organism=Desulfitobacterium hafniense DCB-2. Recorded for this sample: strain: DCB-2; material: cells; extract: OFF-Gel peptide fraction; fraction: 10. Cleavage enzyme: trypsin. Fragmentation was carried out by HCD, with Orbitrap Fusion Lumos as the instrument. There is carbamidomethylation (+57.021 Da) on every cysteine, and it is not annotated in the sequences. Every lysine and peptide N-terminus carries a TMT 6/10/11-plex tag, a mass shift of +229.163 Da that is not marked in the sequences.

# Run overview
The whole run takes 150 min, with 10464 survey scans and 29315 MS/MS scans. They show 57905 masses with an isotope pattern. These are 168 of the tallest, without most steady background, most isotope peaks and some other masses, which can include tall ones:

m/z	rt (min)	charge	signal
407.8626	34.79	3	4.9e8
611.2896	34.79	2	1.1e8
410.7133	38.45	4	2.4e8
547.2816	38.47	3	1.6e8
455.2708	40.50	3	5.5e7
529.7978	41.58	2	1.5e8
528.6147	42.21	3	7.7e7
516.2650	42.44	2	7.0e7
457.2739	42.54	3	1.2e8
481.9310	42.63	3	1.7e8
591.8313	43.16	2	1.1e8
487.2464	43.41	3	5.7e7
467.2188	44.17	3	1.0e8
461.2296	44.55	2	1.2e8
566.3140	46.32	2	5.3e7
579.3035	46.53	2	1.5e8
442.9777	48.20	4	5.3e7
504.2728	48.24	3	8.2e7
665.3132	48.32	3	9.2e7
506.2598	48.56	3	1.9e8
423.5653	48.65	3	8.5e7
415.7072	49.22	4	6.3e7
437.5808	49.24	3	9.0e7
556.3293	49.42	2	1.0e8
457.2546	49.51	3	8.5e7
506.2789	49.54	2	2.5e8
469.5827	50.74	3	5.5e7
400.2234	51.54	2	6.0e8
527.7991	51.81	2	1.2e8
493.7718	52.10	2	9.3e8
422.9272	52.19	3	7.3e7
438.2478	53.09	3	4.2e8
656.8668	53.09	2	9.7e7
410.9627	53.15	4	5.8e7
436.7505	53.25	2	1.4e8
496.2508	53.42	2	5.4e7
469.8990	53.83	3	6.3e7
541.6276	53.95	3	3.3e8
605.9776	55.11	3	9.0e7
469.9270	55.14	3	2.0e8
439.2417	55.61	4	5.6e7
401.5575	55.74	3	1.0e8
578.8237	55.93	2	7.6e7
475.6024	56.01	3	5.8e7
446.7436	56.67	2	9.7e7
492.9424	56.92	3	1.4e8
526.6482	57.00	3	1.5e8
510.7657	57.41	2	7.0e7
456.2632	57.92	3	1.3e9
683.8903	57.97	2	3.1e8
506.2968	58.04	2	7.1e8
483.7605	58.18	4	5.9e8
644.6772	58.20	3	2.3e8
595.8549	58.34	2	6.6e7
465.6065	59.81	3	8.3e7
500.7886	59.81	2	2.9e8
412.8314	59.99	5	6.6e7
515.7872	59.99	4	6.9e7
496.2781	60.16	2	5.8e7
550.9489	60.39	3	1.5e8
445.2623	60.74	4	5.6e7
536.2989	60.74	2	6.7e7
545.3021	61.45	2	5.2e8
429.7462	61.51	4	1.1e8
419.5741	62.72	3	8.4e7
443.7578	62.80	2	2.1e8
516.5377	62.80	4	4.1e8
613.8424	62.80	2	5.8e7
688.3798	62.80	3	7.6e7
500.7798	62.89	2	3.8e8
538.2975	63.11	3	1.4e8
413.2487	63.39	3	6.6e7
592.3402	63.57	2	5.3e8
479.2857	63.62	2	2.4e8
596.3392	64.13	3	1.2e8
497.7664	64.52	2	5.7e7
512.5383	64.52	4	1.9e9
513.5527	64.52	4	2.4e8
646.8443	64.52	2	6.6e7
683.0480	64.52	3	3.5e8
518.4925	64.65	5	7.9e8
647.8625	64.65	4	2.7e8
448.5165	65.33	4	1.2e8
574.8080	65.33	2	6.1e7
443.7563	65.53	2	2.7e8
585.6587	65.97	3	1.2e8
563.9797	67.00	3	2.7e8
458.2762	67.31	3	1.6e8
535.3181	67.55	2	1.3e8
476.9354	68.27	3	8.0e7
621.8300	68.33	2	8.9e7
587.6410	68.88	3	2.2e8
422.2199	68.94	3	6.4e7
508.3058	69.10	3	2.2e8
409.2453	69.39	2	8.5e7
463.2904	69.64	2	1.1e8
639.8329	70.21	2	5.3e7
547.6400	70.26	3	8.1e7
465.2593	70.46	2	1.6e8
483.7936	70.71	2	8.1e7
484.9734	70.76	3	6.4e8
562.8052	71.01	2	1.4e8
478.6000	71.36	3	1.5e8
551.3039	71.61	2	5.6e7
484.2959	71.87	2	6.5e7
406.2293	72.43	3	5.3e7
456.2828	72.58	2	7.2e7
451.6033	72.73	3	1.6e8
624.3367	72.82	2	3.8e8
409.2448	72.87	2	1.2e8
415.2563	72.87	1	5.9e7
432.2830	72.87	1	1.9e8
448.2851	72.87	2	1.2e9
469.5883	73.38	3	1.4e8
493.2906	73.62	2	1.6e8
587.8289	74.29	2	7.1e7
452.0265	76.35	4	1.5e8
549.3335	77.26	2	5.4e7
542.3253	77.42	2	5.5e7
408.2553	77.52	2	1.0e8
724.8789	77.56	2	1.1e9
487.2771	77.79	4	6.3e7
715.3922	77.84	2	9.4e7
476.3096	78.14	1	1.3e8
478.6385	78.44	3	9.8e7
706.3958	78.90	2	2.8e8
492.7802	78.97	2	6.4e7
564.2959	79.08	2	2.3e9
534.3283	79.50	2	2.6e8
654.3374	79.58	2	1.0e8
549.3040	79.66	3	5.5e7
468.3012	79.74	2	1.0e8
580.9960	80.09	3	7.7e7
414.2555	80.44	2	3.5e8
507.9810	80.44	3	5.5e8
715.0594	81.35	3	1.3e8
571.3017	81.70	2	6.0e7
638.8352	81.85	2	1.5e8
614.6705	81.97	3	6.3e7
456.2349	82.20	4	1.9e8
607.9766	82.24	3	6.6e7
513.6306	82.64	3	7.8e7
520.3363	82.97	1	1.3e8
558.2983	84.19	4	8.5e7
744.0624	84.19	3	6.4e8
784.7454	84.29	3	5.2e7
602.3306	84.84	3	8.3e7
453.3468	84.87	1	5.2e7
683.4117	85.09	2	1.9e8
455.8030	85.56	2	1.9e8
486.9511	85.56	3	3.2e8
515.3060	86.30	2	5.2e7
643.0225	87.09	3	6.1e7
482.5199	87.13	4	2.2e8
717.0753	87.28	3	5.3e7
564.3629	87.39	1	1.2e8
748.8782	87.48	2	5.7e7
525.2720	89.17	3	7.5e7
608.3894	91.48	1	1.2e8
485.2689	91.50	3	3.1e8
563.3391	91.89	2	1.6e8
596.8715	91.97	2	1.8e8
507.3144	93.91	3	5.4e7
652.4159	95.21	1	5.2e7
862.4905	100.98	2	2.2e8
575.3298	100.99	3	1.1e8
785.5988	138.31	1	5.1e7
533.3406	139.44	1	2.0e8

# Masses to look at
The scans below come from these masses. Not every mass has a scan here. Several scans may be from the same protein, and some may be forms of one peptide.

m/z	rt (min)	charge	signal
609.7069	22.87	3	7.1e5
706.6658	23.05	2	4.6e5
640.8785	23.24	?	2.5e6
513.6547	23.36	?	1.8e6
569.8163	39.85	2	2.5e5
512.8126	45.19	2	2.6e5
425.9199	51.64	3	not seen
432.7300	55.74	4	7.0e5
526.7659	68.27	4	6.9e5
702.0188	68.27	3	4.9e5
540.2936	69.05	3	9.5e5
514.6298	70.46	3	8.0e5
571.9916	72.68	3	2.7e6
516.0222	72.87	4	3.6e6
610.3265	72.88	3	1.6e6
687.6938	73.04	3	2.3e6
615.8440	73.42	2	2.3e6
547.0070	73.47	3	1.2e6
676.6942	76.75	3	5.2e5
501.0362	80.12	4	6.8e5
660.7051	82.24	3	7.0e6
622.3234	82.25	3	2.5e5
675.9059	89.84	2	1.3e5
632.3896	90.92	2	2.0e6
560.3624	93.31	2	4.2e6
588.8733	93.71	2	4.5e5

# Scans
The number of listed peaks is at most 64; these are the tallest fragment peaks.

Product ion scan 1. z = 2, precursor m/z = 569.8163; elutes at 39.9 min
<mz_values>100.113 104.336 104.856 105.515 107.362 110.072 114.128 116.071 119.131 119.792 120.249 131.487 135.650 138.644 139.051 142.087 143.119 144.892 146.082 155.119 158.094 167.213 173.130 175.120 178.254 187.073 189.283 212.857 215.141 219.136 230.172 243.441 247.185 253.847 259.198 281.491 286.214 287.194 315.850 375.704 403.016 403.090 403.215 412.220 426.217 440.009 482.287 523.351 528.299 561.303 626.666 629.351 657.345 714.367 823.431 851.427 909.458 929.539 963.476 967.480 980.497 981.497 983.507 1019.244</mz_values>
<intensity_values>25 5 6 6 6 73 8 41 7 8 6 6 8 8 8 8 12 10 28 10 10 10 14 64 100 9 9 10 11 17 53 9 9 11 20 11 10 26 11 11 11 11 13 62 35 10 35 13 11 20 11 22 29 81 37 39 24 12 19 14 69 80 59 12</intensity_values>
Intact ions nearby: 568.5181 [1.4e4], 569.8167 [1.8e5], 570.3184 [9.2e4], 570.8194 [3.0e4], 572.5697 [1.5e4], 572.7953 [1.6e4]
What it could be:
#1 GPSGEGHIR, 0.98
Peak identities: y1 at 175.12, y4 at 482.29, b1 at 287.19, b4 at 528.30, b5 at 657.35, b6 at 714.37, b7 at 851.43, b7^2 at 426.22, y1-NH3 at 158.09, a1 at 259.20, a5 at 629.35, a7 at 823.43, parent-NH3^2 at 561.30, H immonium at 110.07, whole tag at 230.17

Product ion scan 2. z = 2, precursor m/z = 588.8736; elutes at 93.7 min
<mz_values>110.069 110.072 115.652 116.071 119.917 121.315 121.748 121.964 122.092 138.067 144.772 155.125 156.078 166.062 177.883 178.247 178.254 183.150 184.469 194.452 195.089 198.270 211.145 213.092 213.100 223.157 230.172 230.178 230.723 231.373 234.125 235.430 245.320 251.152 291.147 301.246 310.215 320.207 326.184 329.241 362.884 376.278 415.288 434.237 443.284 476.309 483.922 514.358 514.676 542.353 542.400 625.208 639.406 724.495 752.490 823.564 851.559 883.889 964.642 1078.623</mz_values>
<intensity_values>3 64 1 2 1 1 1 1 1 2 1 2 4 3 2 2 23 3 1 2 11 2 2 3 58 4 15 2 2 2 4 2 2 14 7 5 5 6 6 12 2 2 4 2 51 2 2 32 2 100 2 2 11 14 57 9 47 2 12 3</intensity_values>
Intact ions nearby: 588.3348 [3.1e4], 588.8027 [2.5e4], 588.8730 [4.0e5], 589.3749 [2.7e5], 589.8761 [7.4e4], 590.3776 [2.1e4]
What it could be:
#1 VNVPIVLHG, 0.50
#2 VNVPLVLHG, 0.50
I/L variants: identical fragment masses.
Peak identities (first sequence): y2 at 213.10, y3 at 326.18, b1 at 329.24, b2 at 443.28, b3 at 542.35, b4 at 639.41, b5 at 752.49, b6 at 851.56, b7 at 964.64, y2-H2O at 195.09, a1 at 301.25, a2 at 415.29, a3 at 514.36, a5 at 724.50, a6 at 823.56, internal-PI-CO at 183.15, internal-PI at 211.15, internal-LH-CO at 223.16, internal-LH at 251.15, internal-VPI at 310.22, H immonium at 110.07, whole tag at 230.17

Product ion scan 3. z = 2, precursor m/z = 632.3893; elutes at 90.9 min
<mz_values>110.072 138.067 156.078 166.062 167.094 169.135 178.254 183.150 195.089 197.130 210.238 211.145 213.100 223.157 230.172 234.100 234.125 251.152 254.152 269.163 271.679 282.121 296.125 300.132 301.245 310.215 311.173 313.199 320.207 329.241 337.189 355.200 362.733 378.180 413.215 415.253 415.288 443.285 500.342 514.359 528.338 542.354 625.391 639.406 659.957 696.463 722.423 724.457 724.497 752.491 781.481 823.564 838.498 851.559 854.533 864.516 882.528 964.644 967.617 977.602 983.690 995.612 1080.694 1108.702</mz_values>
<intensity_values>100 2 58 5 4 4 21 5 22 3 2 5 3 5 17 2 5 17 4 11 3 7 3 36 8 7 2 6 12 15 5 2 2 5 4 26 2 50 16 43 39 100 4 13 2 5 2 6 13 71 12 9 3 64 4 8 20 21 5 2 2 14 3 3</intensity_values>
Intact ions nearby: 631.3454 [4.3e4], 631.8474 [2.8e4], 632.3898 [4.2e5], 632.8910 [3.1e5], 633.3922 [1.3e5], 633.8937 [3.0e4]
What it could be:
#1 VNVPIVLHGS, 0.99
Peak identities: y3 at 300.13, y4 at 413.22, y7 at 722.42, b1 at 329.24, b2 at 443.29, b3 at 542.35, b4 at 639.41, b5 at 752.49, b6 at 851.56, b7 at 964.64, y3-H2O at 282.12, a1 at 301.25, a2 at 415.29, a3 at 514.36, a5 at 724.50, a6 at 823.56, internal-HG-CO at 167.09, internal-VP-CO at 169.14, internal-PI-CO at 183.15, internal-HG at 195.09, internal-VP at 197.13, internal-PI at 211.15, internal-LH-CO at 223.16, internal-LH at 251.15, internal-VPI at 310.22, internal-NVP at 311.17, H immonium at 110.07, whole tag at 230.17

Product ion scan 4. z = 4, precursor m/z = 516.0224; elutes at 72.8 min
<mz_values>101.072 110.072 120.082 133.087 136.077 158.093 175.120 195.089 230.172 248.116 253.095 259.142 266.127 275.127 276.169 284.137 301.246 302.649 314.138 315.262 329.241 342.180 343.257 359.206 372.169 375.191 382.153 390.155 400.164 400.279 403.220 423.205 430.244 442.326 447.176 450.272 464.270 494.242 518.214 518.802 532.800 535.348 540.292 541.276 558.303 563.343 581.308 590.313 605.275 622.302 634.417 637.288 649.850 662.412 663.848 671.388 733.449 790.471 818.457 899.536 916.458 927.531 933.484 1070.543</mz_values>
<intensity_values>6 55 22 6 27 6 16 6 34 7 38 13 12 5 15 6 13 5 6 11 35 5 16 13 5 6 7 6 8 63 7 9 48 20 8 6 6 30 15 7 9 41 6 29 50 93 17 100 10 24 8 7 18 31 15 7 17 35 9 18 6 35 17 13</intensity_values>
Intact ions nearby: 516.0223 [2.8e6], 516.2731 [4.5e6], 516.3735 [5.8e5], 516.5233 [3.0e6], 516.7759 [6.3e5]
What it could be:
#1 IGYVAGHHDFIQAM(ox)TR, 0.99
Peak identities: y1 at 175.12, y2 at 276.17, y3 at 423.21, y4 at 494.24, y5 at 622.30, b1 at 343.26, b2 at 400.28, b3 at 563.34, b4 at 662.41, b5 at 733.45, b6 at 790.47, b7 at 927.53, b7^2 at 464.27, b8^2 at 532.80, b9^2 at 590.31, b10^2 at 663.85, y1-NH3 at 158.09, y2-NH3 at 259.14, y3-CH4SO at 359.21, y4-CH4SO at 430.24, y5-CH4SO at 558.30, y5-NH3 at 605.28, y5-H2O^2 at 302.65, y6-CH4SO at 671.39, y7-CH4SO at 818.46, y8-CH4SO at 933.48, y9-CH4SO at 1070.54, b9-H2O^2 at 581.31, a1 at 315.26, a3 at 535.35, a4 at 634.42, a7 at 899.54, internal-GH at 195.09, internal-HD at 253.10, internal-AGH at 266.13, internal-HH at 275.13, internal-HHD at 390.16, internal-HDF at 400.16, internal-GHHD at 447.18, Q immonium at 101.07, H immonium at 110.07, F immonium at 120.08, Y immonium at 136.08, whole tag at 230.17

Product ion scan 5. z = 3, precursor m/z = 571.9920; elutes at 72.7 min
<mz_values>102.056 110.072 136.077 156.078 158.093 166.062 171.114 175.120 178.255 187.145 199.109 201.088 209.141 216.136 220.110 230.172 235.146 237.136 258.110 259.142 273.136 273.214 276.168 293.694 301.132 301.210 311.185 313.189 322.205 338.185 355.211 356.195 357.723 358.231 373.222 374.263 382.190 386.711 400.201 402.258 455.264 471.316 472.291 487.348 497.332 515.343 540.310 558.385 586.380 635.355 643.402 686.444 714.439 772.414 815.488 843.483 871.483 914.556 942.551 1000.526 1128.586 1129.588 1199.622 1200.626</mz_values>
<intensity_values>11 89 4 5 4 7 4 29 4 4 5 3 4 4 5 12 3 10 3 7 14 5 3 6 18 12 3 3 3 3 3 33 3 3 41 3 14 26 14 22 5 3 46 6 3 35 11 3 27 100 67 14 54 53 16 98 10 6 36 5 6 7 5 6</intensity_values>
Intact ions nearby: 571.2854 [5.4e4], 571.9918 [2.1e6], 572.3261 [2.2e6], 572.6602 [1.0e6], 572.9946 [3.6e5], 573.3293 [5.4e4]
What it could be:
#1 ATLAGAEVHYVPTR, 0.99
Peak identities: y1 at 175.12, y2 at 276.17, y3 at 373.22, y4 at 472.29, y5 at 635.36, y6 at 772.41, y6^2 at 386.71, y7 at 871.48, y8 at 1000.53, y10 at 1128.59, y11 at 1199.62, b1 at 301.21, b2 at 402.26, b3 at 515.34, b4 at 586.38, b5 at 643.40, b6 at 714.44, b7 at 843.48, b8 at 942.55, b9^2 at 540.31, y1-NH3 at 158.09, y2-NH3 at 259.14, y3-H2O at 355.21, y3-NH3 at 356.20, y4-NH3 at 455.26, b3-H2O at 497.33, a1 at 273.21, a2 at 374.26, a3 at 487.35, a4 at 558.39, a6 at 686.44, a7 at 815.49, a8 at 914.56, internal-PT-CO at 171.11, internal-PT at 199.11, internal-AE at 201.09, internal-VH-CO at 209.14, internal-VH at 237.14, internal-GAE at 258.11, internal-HY-CO at 273.14, internal-HY at 301.13, internal-LAGA at 313.19, internal-VHY at 400.20, E immonium at 102.06, H immonium at 110.07, Y immonium at 136.08, whole tag at 230.17, y10 M+1 at 1129.59, y11 M+1 at 1200.63

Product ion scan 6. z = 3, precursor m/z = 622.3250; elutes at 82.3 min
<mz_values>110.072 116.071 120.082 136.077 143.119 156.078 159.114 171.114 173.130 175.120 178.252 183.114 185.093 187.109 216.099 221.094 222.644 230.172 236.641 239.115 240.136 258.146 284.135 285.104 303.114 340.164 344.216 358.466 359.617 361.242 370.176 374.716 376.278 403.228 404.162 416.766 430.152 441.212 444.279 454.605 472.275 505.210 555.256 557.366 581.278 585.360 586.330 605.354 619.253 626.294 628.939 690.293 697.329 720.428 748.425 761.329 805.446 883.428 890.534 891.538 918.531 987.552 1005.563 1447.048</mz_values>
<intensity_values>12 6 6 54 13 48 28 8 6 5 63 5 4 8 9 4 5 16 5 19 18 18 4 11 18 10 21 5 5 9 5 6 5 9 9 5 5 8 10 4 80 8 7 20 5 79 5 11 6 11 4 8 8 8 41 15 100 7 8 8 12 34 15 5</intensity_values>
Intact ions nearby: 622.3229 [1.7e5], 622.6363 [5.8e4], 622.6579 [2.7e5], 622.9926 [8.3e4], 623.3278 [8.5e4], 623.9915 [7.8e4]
What it could be:
#1 NQLYGISVAANTTM(ox)H, 0.99
Peak identities: y1 at 156.08, y2 at 303.11, y3 at 404.16, y4 at 505.21, y5 at 619.25, y6 at 690.29, y7 at 761.33, b1 at 344.22, b2 at 472.28, b3 at 585.36, b4 at 748.43, b5 at 805.45, b6 at 918.53, b7 at 1005.56, y2-CH4SO at 239.12, y2-H2O at 285.10, y3-CH4SO at 340.16, y4-CH4SO at 441.21, y5-CH4SO at 555.26, y6-CH4SO at 626.29, y7-CH4SO at 697.33, y9-CH4SO at 883.43, b7-H2O at 987.55, a2 at 444.28, a3 at 557.37, a4 at 720.43, a6 at 890.53, internal-GI-CO at 143.12, internal-SV-CO at 159.11, internal-GI at 171.11, internal-SV at 187.11, internal-NT at 216.10, internal-YG at 221.09, internal-GIS-H2O at 240.14, internal-GIS at 258.15, H immonium at 110.07, Y immonium at 136.08, whole tag at 230.17, a6 M+1 at 891.54

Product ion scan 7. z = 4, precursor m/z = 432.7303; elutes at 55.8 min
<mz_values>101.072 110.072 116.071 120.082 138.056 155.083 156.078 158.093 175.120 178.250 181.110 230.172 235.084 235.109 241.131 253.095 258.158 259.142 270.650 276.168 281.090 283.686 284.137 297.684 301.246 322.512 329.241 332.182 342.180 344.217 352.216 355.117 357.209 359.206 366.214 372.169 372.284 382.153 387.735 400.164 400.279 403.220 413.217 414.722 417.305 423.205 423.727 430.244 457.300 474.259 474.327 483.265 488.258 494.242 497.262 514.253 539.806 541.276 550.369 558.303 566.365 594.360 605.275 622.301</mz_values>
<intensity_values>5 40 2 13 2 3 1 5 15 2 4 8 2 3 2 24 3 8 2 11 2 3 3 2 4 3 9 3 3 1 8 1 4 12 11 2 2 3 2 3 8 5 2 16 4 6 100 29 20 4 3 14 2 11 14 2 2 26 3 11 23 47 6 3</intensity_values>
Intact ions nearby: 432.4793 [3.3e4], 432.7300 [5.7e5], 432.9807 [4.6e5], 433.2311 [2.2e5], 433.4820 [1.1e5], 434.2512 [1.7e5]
Against scan 4, the neutral mass is about 333.17 Da lighter. Recurring here: that scan's y1, y2, y3, y4 and y5. Shifted by that mass, divided by the ion's charge: that scan's b4 to 329.24 (b1 here), b5 to 400.28 (b2 here), b6 to 457.30 (b3 here), b7 to 594.36 (b4 here), b7^2 to 297.68 (b4^2 here).
What it could be:
#1 VAGHHDFIQAM(ox)TR, 0.99
Peak identities: y1 at 175.12, y2 at 276.17, y3 at 423.21, y4 at 494.24, y5 at 622.30, b1 at 329.24, b2 at 400.28, b3 at 457.30, b4 at 594.36, b4^2 at 297.68, b5^2 at 366.21, b6^2 at 423.73, b7^2 at 497.26, y1-NH3 at 158.09, y2-H2O at 258.16, y2-NH3 at 259.14, y3-CH4SO at 359.21, y4-CH4SO at 430.24, y5-CH4SO at 558.30, y5-NH3 at 605.28, b5-H2O^2 at 357.21, b6-H2O^2 at 414.72, b7-H2O^2 at 488.26, a1 at 301.25, a2 at 372.28, a4 at 566.37, internal-HD at 253.10, internal-HDF at 400.16, Q immonium at 101.07, H immonium at 110.07, F immonium at 120.08, whole tag at 230.17

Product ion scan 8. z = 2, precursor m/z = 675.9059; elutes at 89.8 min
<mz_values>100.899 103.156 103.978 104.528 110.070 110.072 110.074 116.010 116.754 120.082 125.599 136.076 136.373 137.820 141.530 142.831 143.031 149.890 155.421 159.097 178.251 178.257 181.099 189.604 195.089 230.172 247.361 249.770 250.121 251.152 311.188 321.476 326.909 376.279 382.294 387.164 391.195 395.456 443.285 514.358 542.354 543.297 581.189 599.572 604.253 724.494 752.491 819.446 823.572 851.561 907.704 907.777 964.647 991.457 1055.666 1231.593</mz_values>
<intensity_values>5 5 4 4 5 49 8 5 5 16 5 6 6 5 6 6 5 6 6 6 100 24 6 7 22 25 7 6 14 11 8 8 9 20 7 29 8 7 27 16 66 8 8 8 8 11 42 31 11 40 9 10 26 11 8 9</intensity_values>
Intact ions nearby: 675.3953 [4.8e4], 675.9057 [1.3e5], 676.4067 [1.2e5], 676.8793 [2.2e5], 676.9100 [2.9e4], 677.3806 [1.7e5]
Compared with scan 3, this peptide measures about 87.03 Da heavier. Shared peaks include scan 3's b2, b3, b5, b6 and b7. Shifted by that mass: that scan's y3 to 387.16 (y4 here).
What it could be:
#1 VNVPIVLHGSS, 0.98
Peak identities: y4 at 387.16, b2 at 443.29, b3 at 542.35, b5 at 752.49, b6 at 851.56, b7 at 964.65, a3 at 514.36, a5 at 724.49, a6 at 823.57, H immonium at 110.07, whole tag at 230.17

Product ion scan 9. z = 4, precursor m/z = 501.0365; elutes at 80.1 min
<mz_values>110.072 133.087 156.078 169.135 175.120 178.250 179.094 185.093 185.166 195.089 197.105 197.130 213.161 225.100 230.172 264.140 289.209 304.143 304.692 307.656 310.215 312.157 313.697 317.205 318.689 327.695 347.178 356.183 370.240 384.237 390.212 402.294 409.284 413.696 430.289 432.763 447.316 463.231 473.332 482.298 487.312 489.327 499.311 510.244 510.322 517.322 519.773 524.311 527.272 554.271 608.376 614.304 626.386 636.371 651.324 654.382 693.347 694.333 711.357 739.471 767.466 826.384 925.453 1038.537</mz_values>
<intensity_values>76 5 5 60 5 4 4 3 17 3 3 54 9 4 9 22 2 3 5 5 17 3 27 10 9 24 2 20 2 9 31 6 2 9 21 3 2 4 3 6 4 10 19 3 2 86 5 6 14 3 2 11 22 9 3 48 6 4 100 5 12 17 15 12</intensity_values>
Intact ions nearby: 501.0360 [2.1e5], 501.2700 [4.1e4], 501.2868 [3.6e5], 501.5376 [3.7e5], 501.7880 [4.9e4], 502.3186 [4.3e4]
What it could be:
#1 SLSHLPVIVDPSHGTGR, 0.99
Peak identities: y1 at 175.12, y4 at 390.21, y5 at 527.27, y5^2 at 264.14, y6 at 614.30, y6^2 at 307.66, y7 at 711.36, y7^2 at 356.18, y8 at 826.38, y8^2 at 413.70, y9 at 925.45, y9^2 at 463.23, y10 at 1038.54, y10^2 at 519.77, b1 at 317.21, b2 at 430.29, b3 at 517.32, b4 at 654.38, b4^2 at 327.70, b5 at 767.47, b5^2 at 384.24, b6^2 at 432.76, b7^2 at 482.30, y5-NH3 at 510.24, y7-H2O at 693.35, y7-NH3 at 694.33, y7-H2O^2 at 347.18, b3-H2O at 499.31, b4-H2O at 636.37, b4-H2O^2 at 318.69, a1 at 289.21, a2 at 402.29, a3 at 489.33, a4 at 626.39, a5 at 739.47, internal-PV-CO at 169.14, internal-PS at 185.09, internal-VI-CO at 185.17, internal-HG at 195.09, internal-SH-CO at 197.11, internal-PV at 197.13, internal-VI at 213.16, internal-SH at 225.10, internal-LPV at 310.22, internal-VDP at 312.16, internal-PVIV at 409.28, internal-PVIVD at 524.31, H immonium at 110.07, whole tag at 230.17

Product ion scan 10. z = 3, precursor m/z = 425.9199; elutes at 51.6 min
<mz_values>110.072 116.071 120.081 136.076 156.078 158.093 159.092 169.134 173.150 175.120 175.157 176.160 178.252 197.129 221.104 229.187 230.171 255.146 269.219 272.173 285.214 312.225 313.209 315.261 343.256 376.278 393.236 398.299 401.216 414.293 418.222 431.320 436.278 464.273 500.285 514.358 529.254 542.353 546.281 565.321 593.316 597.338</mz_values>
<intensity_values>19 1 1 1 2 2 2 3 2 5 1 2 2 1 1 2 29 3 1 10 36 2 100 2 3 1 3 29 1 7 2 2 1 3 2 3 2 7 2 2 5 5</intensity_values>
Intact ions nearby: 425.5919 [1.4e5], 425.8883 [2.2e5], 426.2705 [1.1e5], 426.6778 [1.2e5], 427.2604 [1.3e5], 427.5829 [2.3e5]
What it could be:
#1 IAQHPVEPR, 0.99
Peak identities: y1 at 175.12, y2 at 272.17, y3 at 401.22, y4 at 500.29, y5 at 597.34, b1 at 343.26, b2 at 414.29, b3 at 542.35, y1-NH3 at 158.09, y2-NH3 at 255.15, a1 at 315.26, a3 at 514.36, H immonium at 110.07, whole tag at 230.17

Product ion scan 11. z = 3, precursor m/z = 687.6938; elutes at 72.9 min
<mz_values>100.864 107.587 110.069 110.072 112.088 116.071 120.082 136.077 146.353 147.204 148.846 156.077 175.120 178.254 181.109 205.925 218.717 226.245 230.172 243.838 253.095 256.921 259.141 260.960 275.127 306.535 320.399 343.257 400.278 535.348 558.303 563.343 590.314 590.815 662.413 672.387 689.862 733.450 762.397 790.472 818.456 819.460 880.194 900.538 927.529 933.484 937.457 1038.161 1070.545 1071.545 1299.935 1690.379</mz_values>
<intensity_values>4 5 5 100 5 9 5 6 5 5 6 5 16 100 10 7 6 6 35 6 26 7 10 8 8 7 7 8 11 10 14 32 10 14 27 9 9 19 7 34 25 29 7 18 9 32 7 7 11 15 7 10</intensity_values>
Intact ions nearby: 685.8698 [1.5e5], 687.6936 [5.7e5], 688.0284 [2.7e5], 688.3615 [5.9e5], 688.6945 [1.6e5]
The same neutral mass as scan 4, in a different charge state and at about the same time. Recurring here: that scan's b2, b3, b4, b5, b6, b7, b9^2 and y1.
What it could be:
#1 IGYVAGHHDFIQAM(ox)TR, 0.99
Peak identities: y1 at 175.12, b1 at 343.26, b2 at 400.28, b3 at 563.34, b4 at 662.41, b5 at 733.45, b6 at 790.47, b7 at 927.53, b9^2 at 590.31, y2-NH3 at 259.14, y5-CH4SO at 558.30, y7-CH4SO at 818.46, y8-CH4SO at 933.48, y9-CH4SO at 1070.55, a3 at 535.35, H immonium at 110.07, R-NH3 immonium at 112.09, F immonium at 120.08, Y immonium at 136.08, whole tag at 230.17, b9^2 M+1 at 590.82, y9-CH4SO M+1 at 1071.55

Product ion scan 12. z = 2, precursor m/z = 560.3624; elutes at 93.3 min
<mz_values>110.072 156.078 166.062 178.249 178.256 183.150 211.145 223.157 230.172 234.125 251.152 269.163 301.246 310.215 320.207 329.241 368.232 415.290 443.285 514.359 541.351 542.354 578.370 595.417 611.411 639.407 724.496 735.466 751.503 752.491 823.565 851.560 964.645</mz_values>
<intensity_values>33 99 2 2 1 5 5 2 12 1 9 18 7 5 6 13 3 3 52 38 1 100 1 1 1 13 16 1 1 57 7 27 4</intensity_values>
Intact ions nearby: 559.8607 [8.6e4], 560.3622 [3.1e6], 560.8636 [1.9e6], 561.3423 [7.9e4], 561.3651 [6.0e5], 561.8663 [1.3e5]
What it could be:
#1 VNVPIVLH, 0.50
#2 VNVPLVLH, 0.50
I/L variants: identical fragment masses.
Peak identities (first sequence): y1 at 156.08, y2 at 269.16, y3 at 368.23, y5 at 578.37, b1 at 329.24, b2 at 443.29, b3 at 542.35, b4 at 639.41, b5 at 752.49, b6 at 851.56, b7 at 964.65, y2-H2O at 251.15, b5-NH3 at 735.47, a1 at 301.25, a2 at 415.29, a3 at 514.36, a4 at 611.41, a5 at 724.50, a6 at 823.57, internal-PI-CO at 183.15, internal-PI at 211.15, internal-VPI at 310.22, H immonium at 110.07, whole tag at 230.17

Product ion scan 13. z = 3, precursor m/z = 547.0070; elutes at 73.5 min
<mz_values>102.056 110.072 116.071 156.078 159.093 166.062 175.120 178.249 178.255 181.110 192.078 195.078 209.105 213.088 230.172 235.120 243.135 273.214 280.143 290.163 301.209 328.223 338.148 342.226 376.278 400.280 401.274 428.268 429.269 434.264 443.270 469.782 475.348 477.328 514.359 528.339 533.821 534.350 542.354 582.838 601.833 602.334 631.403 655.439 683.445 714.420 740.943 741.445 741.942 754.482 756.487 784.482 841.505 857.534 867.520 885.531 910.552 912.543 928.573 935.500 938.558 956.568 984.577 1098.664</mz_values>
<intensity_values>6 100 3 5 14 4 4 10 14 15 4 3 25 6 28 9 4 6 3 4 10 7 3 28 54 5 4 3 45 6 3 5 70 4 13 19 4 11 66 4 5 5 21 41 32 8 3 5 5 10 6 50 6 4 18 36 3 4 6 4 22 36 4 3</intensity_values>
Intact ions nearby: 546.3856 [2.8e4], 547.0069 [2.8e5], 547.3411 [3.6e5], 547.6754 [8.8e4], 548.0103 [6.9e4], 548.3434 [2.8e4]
What it could be:
#1 AQIIETAHAVK, 0.99
Peak identities: y1 at 376.28, y2 at 475.35, y4 at 683.45, y4^2 at 342.23, y5 at 754.48, y6^2 at 428.27, y7 at 984.58, b1 at 301.21, b2 at 429.27, b3 at 542.35, b4 at 655.44, b5 at 784.48, b6 at 885.53, b7 at 956.57, b9^2 at 582.84, b6-H2O at 867.52, b7-H2O at 938.56, a1 at 273.21, a2 at 401.27, a3 at 514.36, a5 at 756.49, a6 at 857.53, a7 at 928.57, internal-AH-CO at 181.11, internal-AH at 209.11, internal-IE at 243.14, internal-AHA at 280.14, E immonium at 102.06, H immonium at 110.07, whole tag at 230.17

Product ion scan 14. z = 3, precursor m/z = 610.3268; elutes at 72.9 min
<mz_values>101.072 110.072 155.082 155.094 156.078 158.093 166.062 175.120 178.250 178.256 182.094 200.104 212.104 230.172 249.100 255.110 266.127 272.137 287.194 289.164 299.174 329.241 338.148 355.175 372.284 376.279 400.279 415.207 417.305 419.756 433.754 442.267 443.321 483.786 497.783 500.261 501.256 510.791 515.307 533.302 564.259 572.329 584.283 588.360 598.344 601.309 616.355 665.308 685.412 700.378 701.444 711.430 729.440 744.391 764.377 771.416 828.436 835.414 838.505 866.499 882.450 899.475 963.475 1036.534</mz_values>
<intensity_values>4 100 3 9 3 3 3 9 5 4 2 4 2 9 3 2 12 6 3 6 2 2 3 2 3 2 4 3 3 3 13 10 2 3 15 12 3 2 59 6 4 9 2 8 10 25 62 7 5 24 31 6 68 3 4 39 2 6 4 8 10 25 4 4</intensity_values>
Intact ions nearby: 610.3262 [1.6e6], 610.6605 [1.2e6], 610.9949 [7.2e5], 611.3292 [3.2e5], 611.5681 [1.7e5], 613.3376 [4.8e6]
What it could be:
#1 GLDTLHQAVTGAM(ox)NR, 0.99
Peak identities: y1 at 175.12, y2 at 289.16, y5 at 564.26, y6 at 665.31, y7 at 764.38, y8 at 835.41, y9 at 963.48, b1 at 287.19, b2 at 400.28, b3 at 515.31, b4 at 616.36, b5 at 729.44, b6 at 866.50, b6^2 at 433.75, b7^2 at 497.78, b8^2 at 533.30, y1-NH3 at 158.09, y2-NH3 at 272.14, y5-CH4SO at 500.26, y6-CH4SO at 601.31, y7-CH4SO at 700.38, y8-CH4SO at 771.42, y9-CH4SO at 899.48, y10-CH4SO at 1036.53, b4-H2O at 598.34, b5-H2O at 711.43, a2 at 372.28, a4 at 588.36, a5 at 701.44, a6 at 838.51, internal-QA at 200.10, internal-HQ at 266.13, internal-QAV at 299.17, Q immonium at 101.07, H immonium at 110.07, whole tag at 230.17

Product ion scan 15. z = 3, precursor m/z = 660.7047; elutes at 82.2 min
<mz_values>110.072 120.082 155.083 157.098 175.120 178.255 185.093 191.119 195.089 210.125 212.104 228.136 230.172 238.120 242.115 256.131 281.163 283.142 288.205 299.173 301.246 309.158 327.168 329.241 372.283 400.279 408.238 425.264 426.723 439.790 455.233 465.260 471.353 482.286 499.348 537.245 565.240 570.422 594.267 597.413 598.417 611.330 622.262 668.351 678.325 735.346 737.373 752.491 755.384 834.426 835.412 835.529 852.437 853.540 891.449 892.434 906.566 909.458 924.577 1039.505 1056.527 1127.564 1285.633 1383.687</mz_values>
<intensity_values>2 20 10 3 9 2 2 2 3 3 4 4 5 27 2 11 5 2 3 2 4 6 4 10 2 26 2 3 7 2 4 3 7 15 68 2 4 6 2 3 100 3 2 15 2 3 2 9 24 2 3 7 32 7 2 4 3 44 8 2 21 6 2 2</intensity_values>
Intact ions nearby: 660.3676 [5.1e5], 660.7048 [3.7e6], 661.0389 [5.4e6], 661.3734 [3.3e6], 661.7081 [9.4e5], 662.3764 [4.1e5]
What it could be:
#1 VAVVPGTAFGPSGEGHIR, 0.99
Peak identities: y1 at 175.12, y2 at 288.21, y3 at 425.26, y4 at 482.29, y5 at 611.33, y6 at 668.35, y7 at 755.38, y8 at 852.44, y8^2 at 426.72, y9 at 909.46, y9^2 at 455.23, y10 at 1056.53, y11 at 1127.56, y13 at 1285.63, b1 at 329.24, b2 at 400.28, b3 at 499.35, b4 at 598.42, b6 at 752.49, b7 at 853.54, b8 at 924.58, y3-NH3 at 408.24, y4-NH3 at 465.26, y7-H2O at 737.37, y8-H2O at 834.43, y8-NH3 at 835.41, y9-H2O at 891.45, y9-NH3 at 892.43, y10-NH3 at 1039.51, b7-H2O at 835.53, b8-H2O at 906.57, a1 at 301.25, a2 at 372.28, a3 at 471.35, a4 at 570.42, internal-PG at 155.08, internal-PS-CO at 157.10, internal-PS at 185.09, internal-GH at 195.09, internal-PGT-H2O at 238.12, internal-GPS at 242.12, internal-PGT at 256.13, internal-PGTA at 327.17, internal-PSGEGH at 565.24, H immonium at 110.07, F immonium at 120.08, whole tag at 230.17

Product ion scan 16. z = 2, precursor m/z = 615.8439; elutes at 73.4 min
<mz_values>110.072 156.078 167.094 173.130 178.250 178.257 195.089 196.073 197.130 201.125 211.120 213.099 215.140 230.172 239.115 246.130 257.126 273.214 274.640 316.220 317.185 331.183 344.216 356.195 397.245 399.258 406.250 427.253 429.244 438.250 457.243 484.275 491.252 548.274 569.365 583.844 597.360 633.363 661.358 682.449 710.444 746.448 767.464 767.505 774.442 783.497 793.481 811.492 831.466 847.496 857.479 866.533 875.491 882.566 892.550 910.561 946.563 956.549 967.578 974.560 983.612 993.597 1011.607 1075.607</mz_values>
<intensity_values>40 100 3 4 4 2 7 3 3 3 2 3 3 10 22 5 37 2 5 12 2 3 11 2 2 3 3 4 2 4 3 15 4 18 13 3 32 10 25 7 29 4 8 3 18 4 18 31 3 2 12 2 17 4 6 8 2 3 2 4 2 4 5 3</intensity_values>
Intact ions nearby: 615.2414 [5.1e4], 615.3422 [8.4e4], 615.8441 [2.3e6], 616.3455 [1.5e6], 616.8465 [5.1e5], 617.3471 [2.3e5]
What it could be:
#1 NM(ox)GLLTVTH, 0.99
Peak identities: y1 at 156.08, y2 at 257.13, y3 at 356.20, y4 at 457.24, b1 at 344.22, b2 at 491.25, b3 at 548.27, b4 at 661.36, b5 at 774.44, b6 at 875.49, b7 at 974.56, b8 at 1075.61, y2-H2O at 239.12, b2-CH4SO at 427.25, b3-CH4SO at 484.28, b4-CH4SO at 597.36, b5-CH4SO at 710.44, b6-CH4SO at 811.49, b6-H2O at 857.48, b7-CH4SO at 910.56, b7-H2O at 956.55, b8-CH4SO at 1011.61, a1 at 316.22, a4 at 633.36, a5 at 746.45, a6 at 847.50, a7 at 946.56, parent-CH4SO^2 at 583.84, internal-TV-CO at 173.13, internal-LT-H2O at 197.13, internal-TV at 201.13, internal-LT at 215.14, H immonium at 110.07, whole tag at 230.17

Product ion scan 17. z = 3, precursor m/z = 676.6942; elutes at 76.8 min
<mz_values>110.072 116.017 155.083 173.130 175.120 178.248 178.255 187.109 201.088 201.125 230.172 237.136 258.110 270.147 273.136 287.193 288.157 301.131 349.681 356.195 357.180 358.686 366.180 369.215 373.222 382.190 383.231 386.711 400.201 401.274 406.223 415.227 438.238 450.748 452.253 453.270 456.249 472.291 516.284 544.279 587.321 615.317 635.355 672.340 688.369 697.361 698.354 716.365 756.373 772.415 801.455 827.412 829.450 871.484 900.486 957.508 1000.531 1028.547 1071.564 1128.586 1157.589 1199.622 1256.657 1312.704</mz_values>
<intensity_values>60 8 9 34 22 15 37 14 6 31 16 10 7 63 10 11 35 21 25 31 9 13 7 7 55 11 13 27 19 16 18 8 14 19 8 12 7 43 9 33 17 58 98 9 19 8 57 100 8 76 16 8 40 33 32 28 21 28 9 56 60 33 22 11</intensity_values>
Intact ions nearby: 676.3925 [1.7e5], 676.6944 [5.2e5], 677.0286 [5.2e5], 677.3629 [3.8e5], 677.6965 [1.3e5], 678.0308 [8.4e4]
Compared with scan 5, the neutral mass is about 314.11 Da heavier. Recurring here: scan 5's y4, y5, y6, y6^2, y7, y8, y10 and y11. Shifted by that mass: that scan's b1 to 615.32 (b4 here), b2 to 716.37 (b5 here), b3 to 829.45 (b6 here), b4 to 900.49 (b7 here), b5 to 957.51 (b8 here).
What it could be:
#1 GPCATLAGAEVHYVPTR, 0.99
Peak identities: y1 at 175.12, y3 at 373.22, y4 at 472.29, y5 at 635.36, y6 at 772.42, y6^2 at 386.71, y7 at 871.48, y8 at 1000.53, y9 at 1071.56, y10 at 1128.59, y11 at 1199.62, y12 at 1312.70, b1 at 287.19, b3 at 544.28, b4 at 615.32, b5 at 716.37, b6 at 829.45, b7 at 900.49, b8 at 957.51, b9 at 1028.55, b10 at 1157.59, b11 at 1256.66, b12^2 at 697.36, y3-NH3 at 356.20, b5-H2O at 698.35, a3 at 516.28, a4 at 587.32, a5 at 688.37, a6 at 801.46, internal-AE at 201.09, internal-VH at 237.14, internal-GAE at 258.11, internal-HY-CO at 273.14, internal-HY at 301.13, internal-GAEV at 357.18, internal-EVH at 366.18, internal-VHY at 400.20, H immonium at 110.07, whole tag at 230.17

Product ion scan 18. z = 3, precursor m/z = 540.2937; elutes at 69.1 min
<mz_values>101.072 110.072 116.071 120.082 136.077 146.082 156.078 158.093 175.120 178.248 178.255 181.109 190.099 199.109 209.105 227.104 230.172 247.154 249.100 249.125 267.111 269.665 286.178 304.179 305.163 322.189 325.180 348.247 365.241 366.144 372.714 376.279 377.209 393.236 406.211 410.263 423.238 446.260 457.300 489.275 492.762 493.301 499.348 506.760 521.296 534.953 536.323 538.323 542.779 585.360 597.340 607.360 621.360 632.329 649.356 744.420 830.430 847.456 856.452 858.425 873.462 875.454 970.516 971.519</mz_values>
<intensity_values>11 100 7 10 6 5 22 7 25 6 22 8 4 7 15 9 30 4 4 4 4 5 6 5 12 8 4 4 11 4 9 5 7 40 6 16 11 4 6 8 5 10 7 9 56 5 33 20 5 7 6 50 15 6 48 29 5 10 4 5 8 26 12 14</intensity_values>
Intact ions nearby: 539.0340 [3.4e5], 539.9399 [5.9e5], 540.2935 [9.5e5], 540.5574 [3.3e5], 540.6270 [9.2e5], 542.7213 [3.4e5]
What it could be:
#1 YQQPEHALTFR, 0.99
Peak identities: y1 at 175.12, y2 at 322.19, y3 at 423.24, y4 at 536.32, y5 at 607.36, y6 at 744.42, y6^2 at 372.71, y7 at 873.46, y8 at 970.52, b1 at 393.24, b2 at 521.30, b3 at 649.36, b5 at 875.45, b6^2 at 506.76, y1-NH3 at 158.09, y2-H2O at 304.18, y2-NH3 at 305.16, y3-NH3 at 406.21, b3-NH3 at 632.33, b5-NH3 at 858.43, a1 at 365.24, a2 at 493.30, a3 at 621.36, a5 at 847.46, internal-HA-CO at 181.11, internal-PE-CO at 199.11, internal-HA at 209.11, internal-PE at 227.10, internal-EH-H2O at 249.10, internal-TF at 249.13, internal-EH at 267.11, internal-ALT at 286.18, Q immonium at 101.07, H immonium at 110.07, F immonium at 120.08, Y immonium at 136.08, whole tag at 230.17, y8 M+1 at 971.52

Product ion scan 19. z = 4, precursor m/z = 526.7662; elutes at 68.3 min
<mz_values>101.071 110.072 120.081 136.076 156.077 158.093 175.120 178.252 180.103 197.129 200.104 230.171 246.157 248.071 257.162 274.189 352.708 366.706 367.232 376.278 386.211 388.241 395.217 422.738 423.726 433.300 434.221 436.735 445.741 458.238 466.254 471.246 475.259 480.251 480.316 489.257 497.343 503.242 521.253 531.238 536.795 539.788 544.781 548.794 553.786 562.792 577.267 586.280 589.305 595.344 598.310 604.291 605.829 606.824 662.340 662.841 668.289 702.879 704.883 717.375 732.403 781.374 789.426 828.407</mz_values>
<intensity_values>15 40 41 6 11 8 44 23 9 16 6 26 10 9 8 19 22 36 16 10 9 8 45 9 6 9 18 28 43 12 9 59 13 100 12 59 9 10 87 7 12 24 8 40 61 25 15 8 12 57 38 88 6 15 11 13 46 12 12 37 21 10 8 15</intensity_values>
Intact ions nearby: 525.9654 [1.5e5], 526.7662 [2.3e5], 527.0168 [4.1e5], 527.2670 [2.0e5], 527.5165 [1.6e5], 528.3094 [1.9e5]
What it could be:
#1 HLDHGTSFAQIM(ox)SCVR, 0.99
Peak identities: y1 at 175.12, y2 at 274.19, y3 at 434.22, y4 at 521.25, y5 at 668.29, y6 at 781.37, b1 at 367.23, b2 at 480.32, b3 at 595.34, b4 at 732.40, b4^2 at 366.71, b5 at 789.43, b5^2 at 395.22, b6^2 at 445.74, b7^2 at 489.26, b8^2 at 562.79, b9^2 at 598.31, b10^2 at 662.34, y1-NH3 at 158.09, y2-NH3 at 257.16, y4-H2O at 503.24, y5-CH4SO at 604.29, y6-CH4SO at 717.38, b5-H2O^2 at 386.21, b6-H2O^2 at 436.74, b7-H2O^2 at 480.25, b8-H2O^2 at 553.79, b9-H2O^2 at 589.31, internal-AQ at 200.10, internal-SC at 248.07, Q immonium at 101.07, H immonium at 110.07, F immonium at 120.08, whole tag at 230.17, b10^2 M+1 at 662.84

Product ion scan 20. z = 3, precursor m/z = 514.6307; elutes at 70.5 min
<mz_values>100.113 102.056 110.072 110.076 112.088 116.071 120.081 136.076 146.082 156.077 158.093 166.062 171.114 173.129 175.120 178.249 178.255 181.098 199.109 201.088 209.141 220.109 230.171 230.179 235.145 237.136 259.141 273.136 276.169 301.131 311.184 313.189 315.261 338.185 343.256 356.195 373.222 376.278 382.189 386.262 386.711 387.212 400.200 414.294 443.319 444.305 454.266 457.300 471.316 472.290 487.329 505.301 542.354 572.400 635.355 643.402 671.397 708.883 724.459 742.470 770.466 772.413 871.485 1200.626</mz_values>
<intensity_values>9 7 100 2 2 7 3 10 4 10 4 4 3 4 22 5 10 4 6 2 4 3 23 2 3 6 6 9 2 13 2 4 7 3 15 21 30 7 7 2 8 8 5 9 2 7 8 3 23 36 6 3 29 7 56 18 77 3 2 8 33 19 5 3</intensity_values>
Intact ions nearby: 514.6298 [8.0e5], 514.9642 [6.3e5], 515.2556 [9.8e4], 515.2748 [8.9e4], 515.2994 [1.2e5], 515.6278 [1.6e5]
Against scan 5, the neutral mass is about 172.08 Da lighter. Shared peaks include that scan's y1, y2, y3, y4, y5, y6, y6^2 and y7. Shifted by that mass: that scan's b3 to 343.26 (b1 here), b4 to 414.29 (b2 here), b5 to 471.32 (b3 here), b6 to 542.35 (b4 here), b7 to 671.40 (b5 here).
What it could be:
#1 LAGAEVHYVPTR, 0.99
Peak identities: y1 at 175.12, y2 at 276.17, y3 at 373.22, y4 at 472.29, y5 at 635.36, y6 at 772.41, y6^2 at 386.71, y7 at 871.49, b1 at 343.26, b2 at 414.29, b3 at 471.32, b4 at 542.35, b5 at 671.40, b6 at 770.47, b7^2 at 454.27, y1-NH3 at 158.09, y2-NH3 at 259.14, y3-NH3 at 356.20, a1 at 315.26, a3 at 443.32, a5 at 643.40, a6 at 742.47, internal-PT-CO at 171.11, internal-PT-H2O at 181.10, internal-PT at 199.11, internal-AE at 201.09, internal-VH-CO at 209.14, internal-VH at 237.14, internal-HY-CO at 273.14, internal-HY at 301.13, internal-VHY at 400.20, E immonium at 102.06, H immonium at 110.07, R-NH3 immonium at 112.09, Y immonium at 136.08, whole tag at 230.17

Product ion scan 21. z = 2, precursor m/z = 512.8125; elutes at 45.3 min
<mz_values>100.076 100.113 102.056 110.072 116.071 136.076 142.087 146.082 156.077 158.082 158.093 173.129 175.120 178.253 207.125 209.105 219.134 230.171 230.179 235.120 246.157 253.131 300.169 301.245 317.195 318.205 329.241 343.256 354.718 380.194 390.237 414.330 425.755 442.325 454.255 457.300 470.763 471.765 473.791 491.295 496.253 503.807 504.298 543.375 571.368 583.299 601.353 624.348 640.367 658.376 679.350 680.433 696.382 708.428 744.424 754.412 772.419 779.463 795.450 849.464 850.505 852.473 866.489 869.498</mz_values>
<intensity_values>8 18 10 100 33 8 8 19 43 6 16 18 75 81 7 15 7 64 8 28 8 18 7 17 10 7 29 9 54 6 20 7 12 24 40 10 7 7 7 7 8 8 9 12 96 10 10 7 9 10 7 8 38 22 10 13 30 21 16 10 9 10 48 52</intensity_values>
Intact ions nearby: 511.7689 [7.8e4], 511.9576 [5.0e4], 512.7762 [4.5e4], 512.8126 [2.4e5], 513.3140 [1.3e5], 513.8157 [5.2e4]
What it could be:
#1 VIEHAAR, 0.99
Peak identities: y1 at 175.12, y2 at 246.16, y3 at 317.20, y4 at 454.26, y5 at 583.30, y6 at 696.38, b1 at 329.24, b2 at 442.33, b3 at 571.37, b4 at 708.43, b4^2 at 354.72, b5 at 779.46, b5^2 at 390.24, b6 at 850.51, b6^2 at 425.76, y1-NH3 at 158.09, y3-NH3 at 300.17, y6-NH3 at 679.35, a1 at 301.25, a2 at 414.33, a3 at 543.38, a4 at 680.43, parent-H2O^2 at 503.81, parent-NH3^2 at 504.30, internal-HA at 209.11, internal-IEH at 380.19, E immonium at 102.06, H immonium at 110.07, whole tag at 230.17

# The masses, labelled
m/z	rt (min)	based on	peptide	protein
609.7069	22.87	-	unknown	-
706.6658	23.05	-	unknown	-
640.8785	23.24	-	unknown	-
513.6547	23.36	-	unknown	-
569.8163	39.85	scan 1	GPSGEGHIR	Aminotransferase (B8FTJ7)
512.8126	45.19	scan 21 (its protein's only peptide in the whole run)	VIEHAAR	DUF2064 domain-containing protein (B8FQP3) (rests on one peptide)
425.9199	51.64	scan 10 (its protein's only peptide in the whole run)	IAQHPVEPR	queA (rests on one peptide)
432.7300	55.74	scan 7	VAGHHDFIQAM(ox)TR	Aminotransferase (B8FTJ7)
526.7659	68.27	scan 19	HLDHGTSFAQIM(ox)SCVR	Fructose-1,6-bisphosphate aldolase, class II (B8FZ82)
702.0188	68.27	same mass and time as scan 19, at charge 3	HLDHGTSFAQIM(ox)SCVR	Fructose-1,6-bisphosphate aldolase, class II (B8FZ82)
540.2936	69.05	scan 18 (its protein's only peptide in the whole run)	YQQPEHALTFR	Uncharacterized protein (B8G065) (rests on one peptide)
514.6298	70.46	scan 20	LAGAEVHYVPTR	Aminotransferase (B8FTJ7)
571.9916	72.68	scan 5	ATLAGAEVHYVPTR	Aminotransferase (B8FTJ7)
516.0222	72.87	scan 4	IGYVAGHHDFIQAM(ox)TR	Aminotransferase (B8FTJ7)
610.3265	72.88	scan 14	GLDTLHQAVTGAM(ox)NR	Ferredoxin (B8FSA7)
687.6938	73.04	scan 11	IGYVAGHHDFIQAM(ox)TR	Aminotransferase (B8FTJ7)
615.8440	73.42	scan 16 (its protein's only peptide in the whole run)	NM(ox)GLLTVTH	ABC transporter related (B8G214) (rests on one peptide)
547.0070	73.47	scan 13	AQIIETAHAVK	Phospho-2-dehydro-3-deoxyheptonate aldolase (B8FPI0)
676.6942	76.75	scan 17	GPCATLAGAEVHYVPTR	Aminotransferase (B8FTJ7)
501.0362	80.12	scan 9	SLSHLPVIVDPSHGTGR	Phospho-2-dehydro-3-deoxyheptonate aldolase (B8FPI0)
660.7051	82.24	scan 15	VAVVPGTAFGPSGEGHIR	Aminotransferase (B8FTJ7)
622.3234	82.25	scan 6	NQLYGISVAANTTM(ox)H	Ferredoxin (B8FSA7)
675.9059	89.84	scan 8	VNVPIVLHGSS	Fructose-1,6-bisphosphate aldolase, class II (B8FZ82)
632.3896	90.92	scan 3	VNVPIVLHGS	Fructose-1,6-bisphosphate aldolase, class II (B8FZ82)
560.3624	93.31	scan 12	VNVPIVLH (I or L uncertain)	Fructose-1,6-bisphosphate aldolase, class II (B8FZ82)
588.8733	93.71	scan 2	VNVPIVLHG (I or L uncertain)	Fructose-1,6-bisphosphate aldolase, class II (B8FZ82)

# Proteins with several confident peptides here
- Scans 1, 4, 5, 7, 11, 15, 17 and 20: 7 peptides of Aminotransferase (Dhaf_2403, B8FTJ7). These scans cover residues 127-143, 243-258 and 344-361 of its 387 residues.
- Scans 2, 3, 8, 12 and 19: 5 peptides of Fructose-1,6-bisphosphate aldolase, class II (Dhaf_4839, B8FZ82). These scans cover residues 80-95 and 201-211 of its 284 residues.
- Scans 6 and 14: 2 peptides of Ferredoxin (Dhaf_3879, B8FSA7). These scans cover residues 248-262 and 276-290 of its 616 residues.
- Scans 9 and 13: 2 peptides of Phospho-2-dehydro-3-deoxyheptonate aldolase (Dhaf_3394, B8FPI0). These scans cover residues 108-118 and 260-276 of its 342 residues.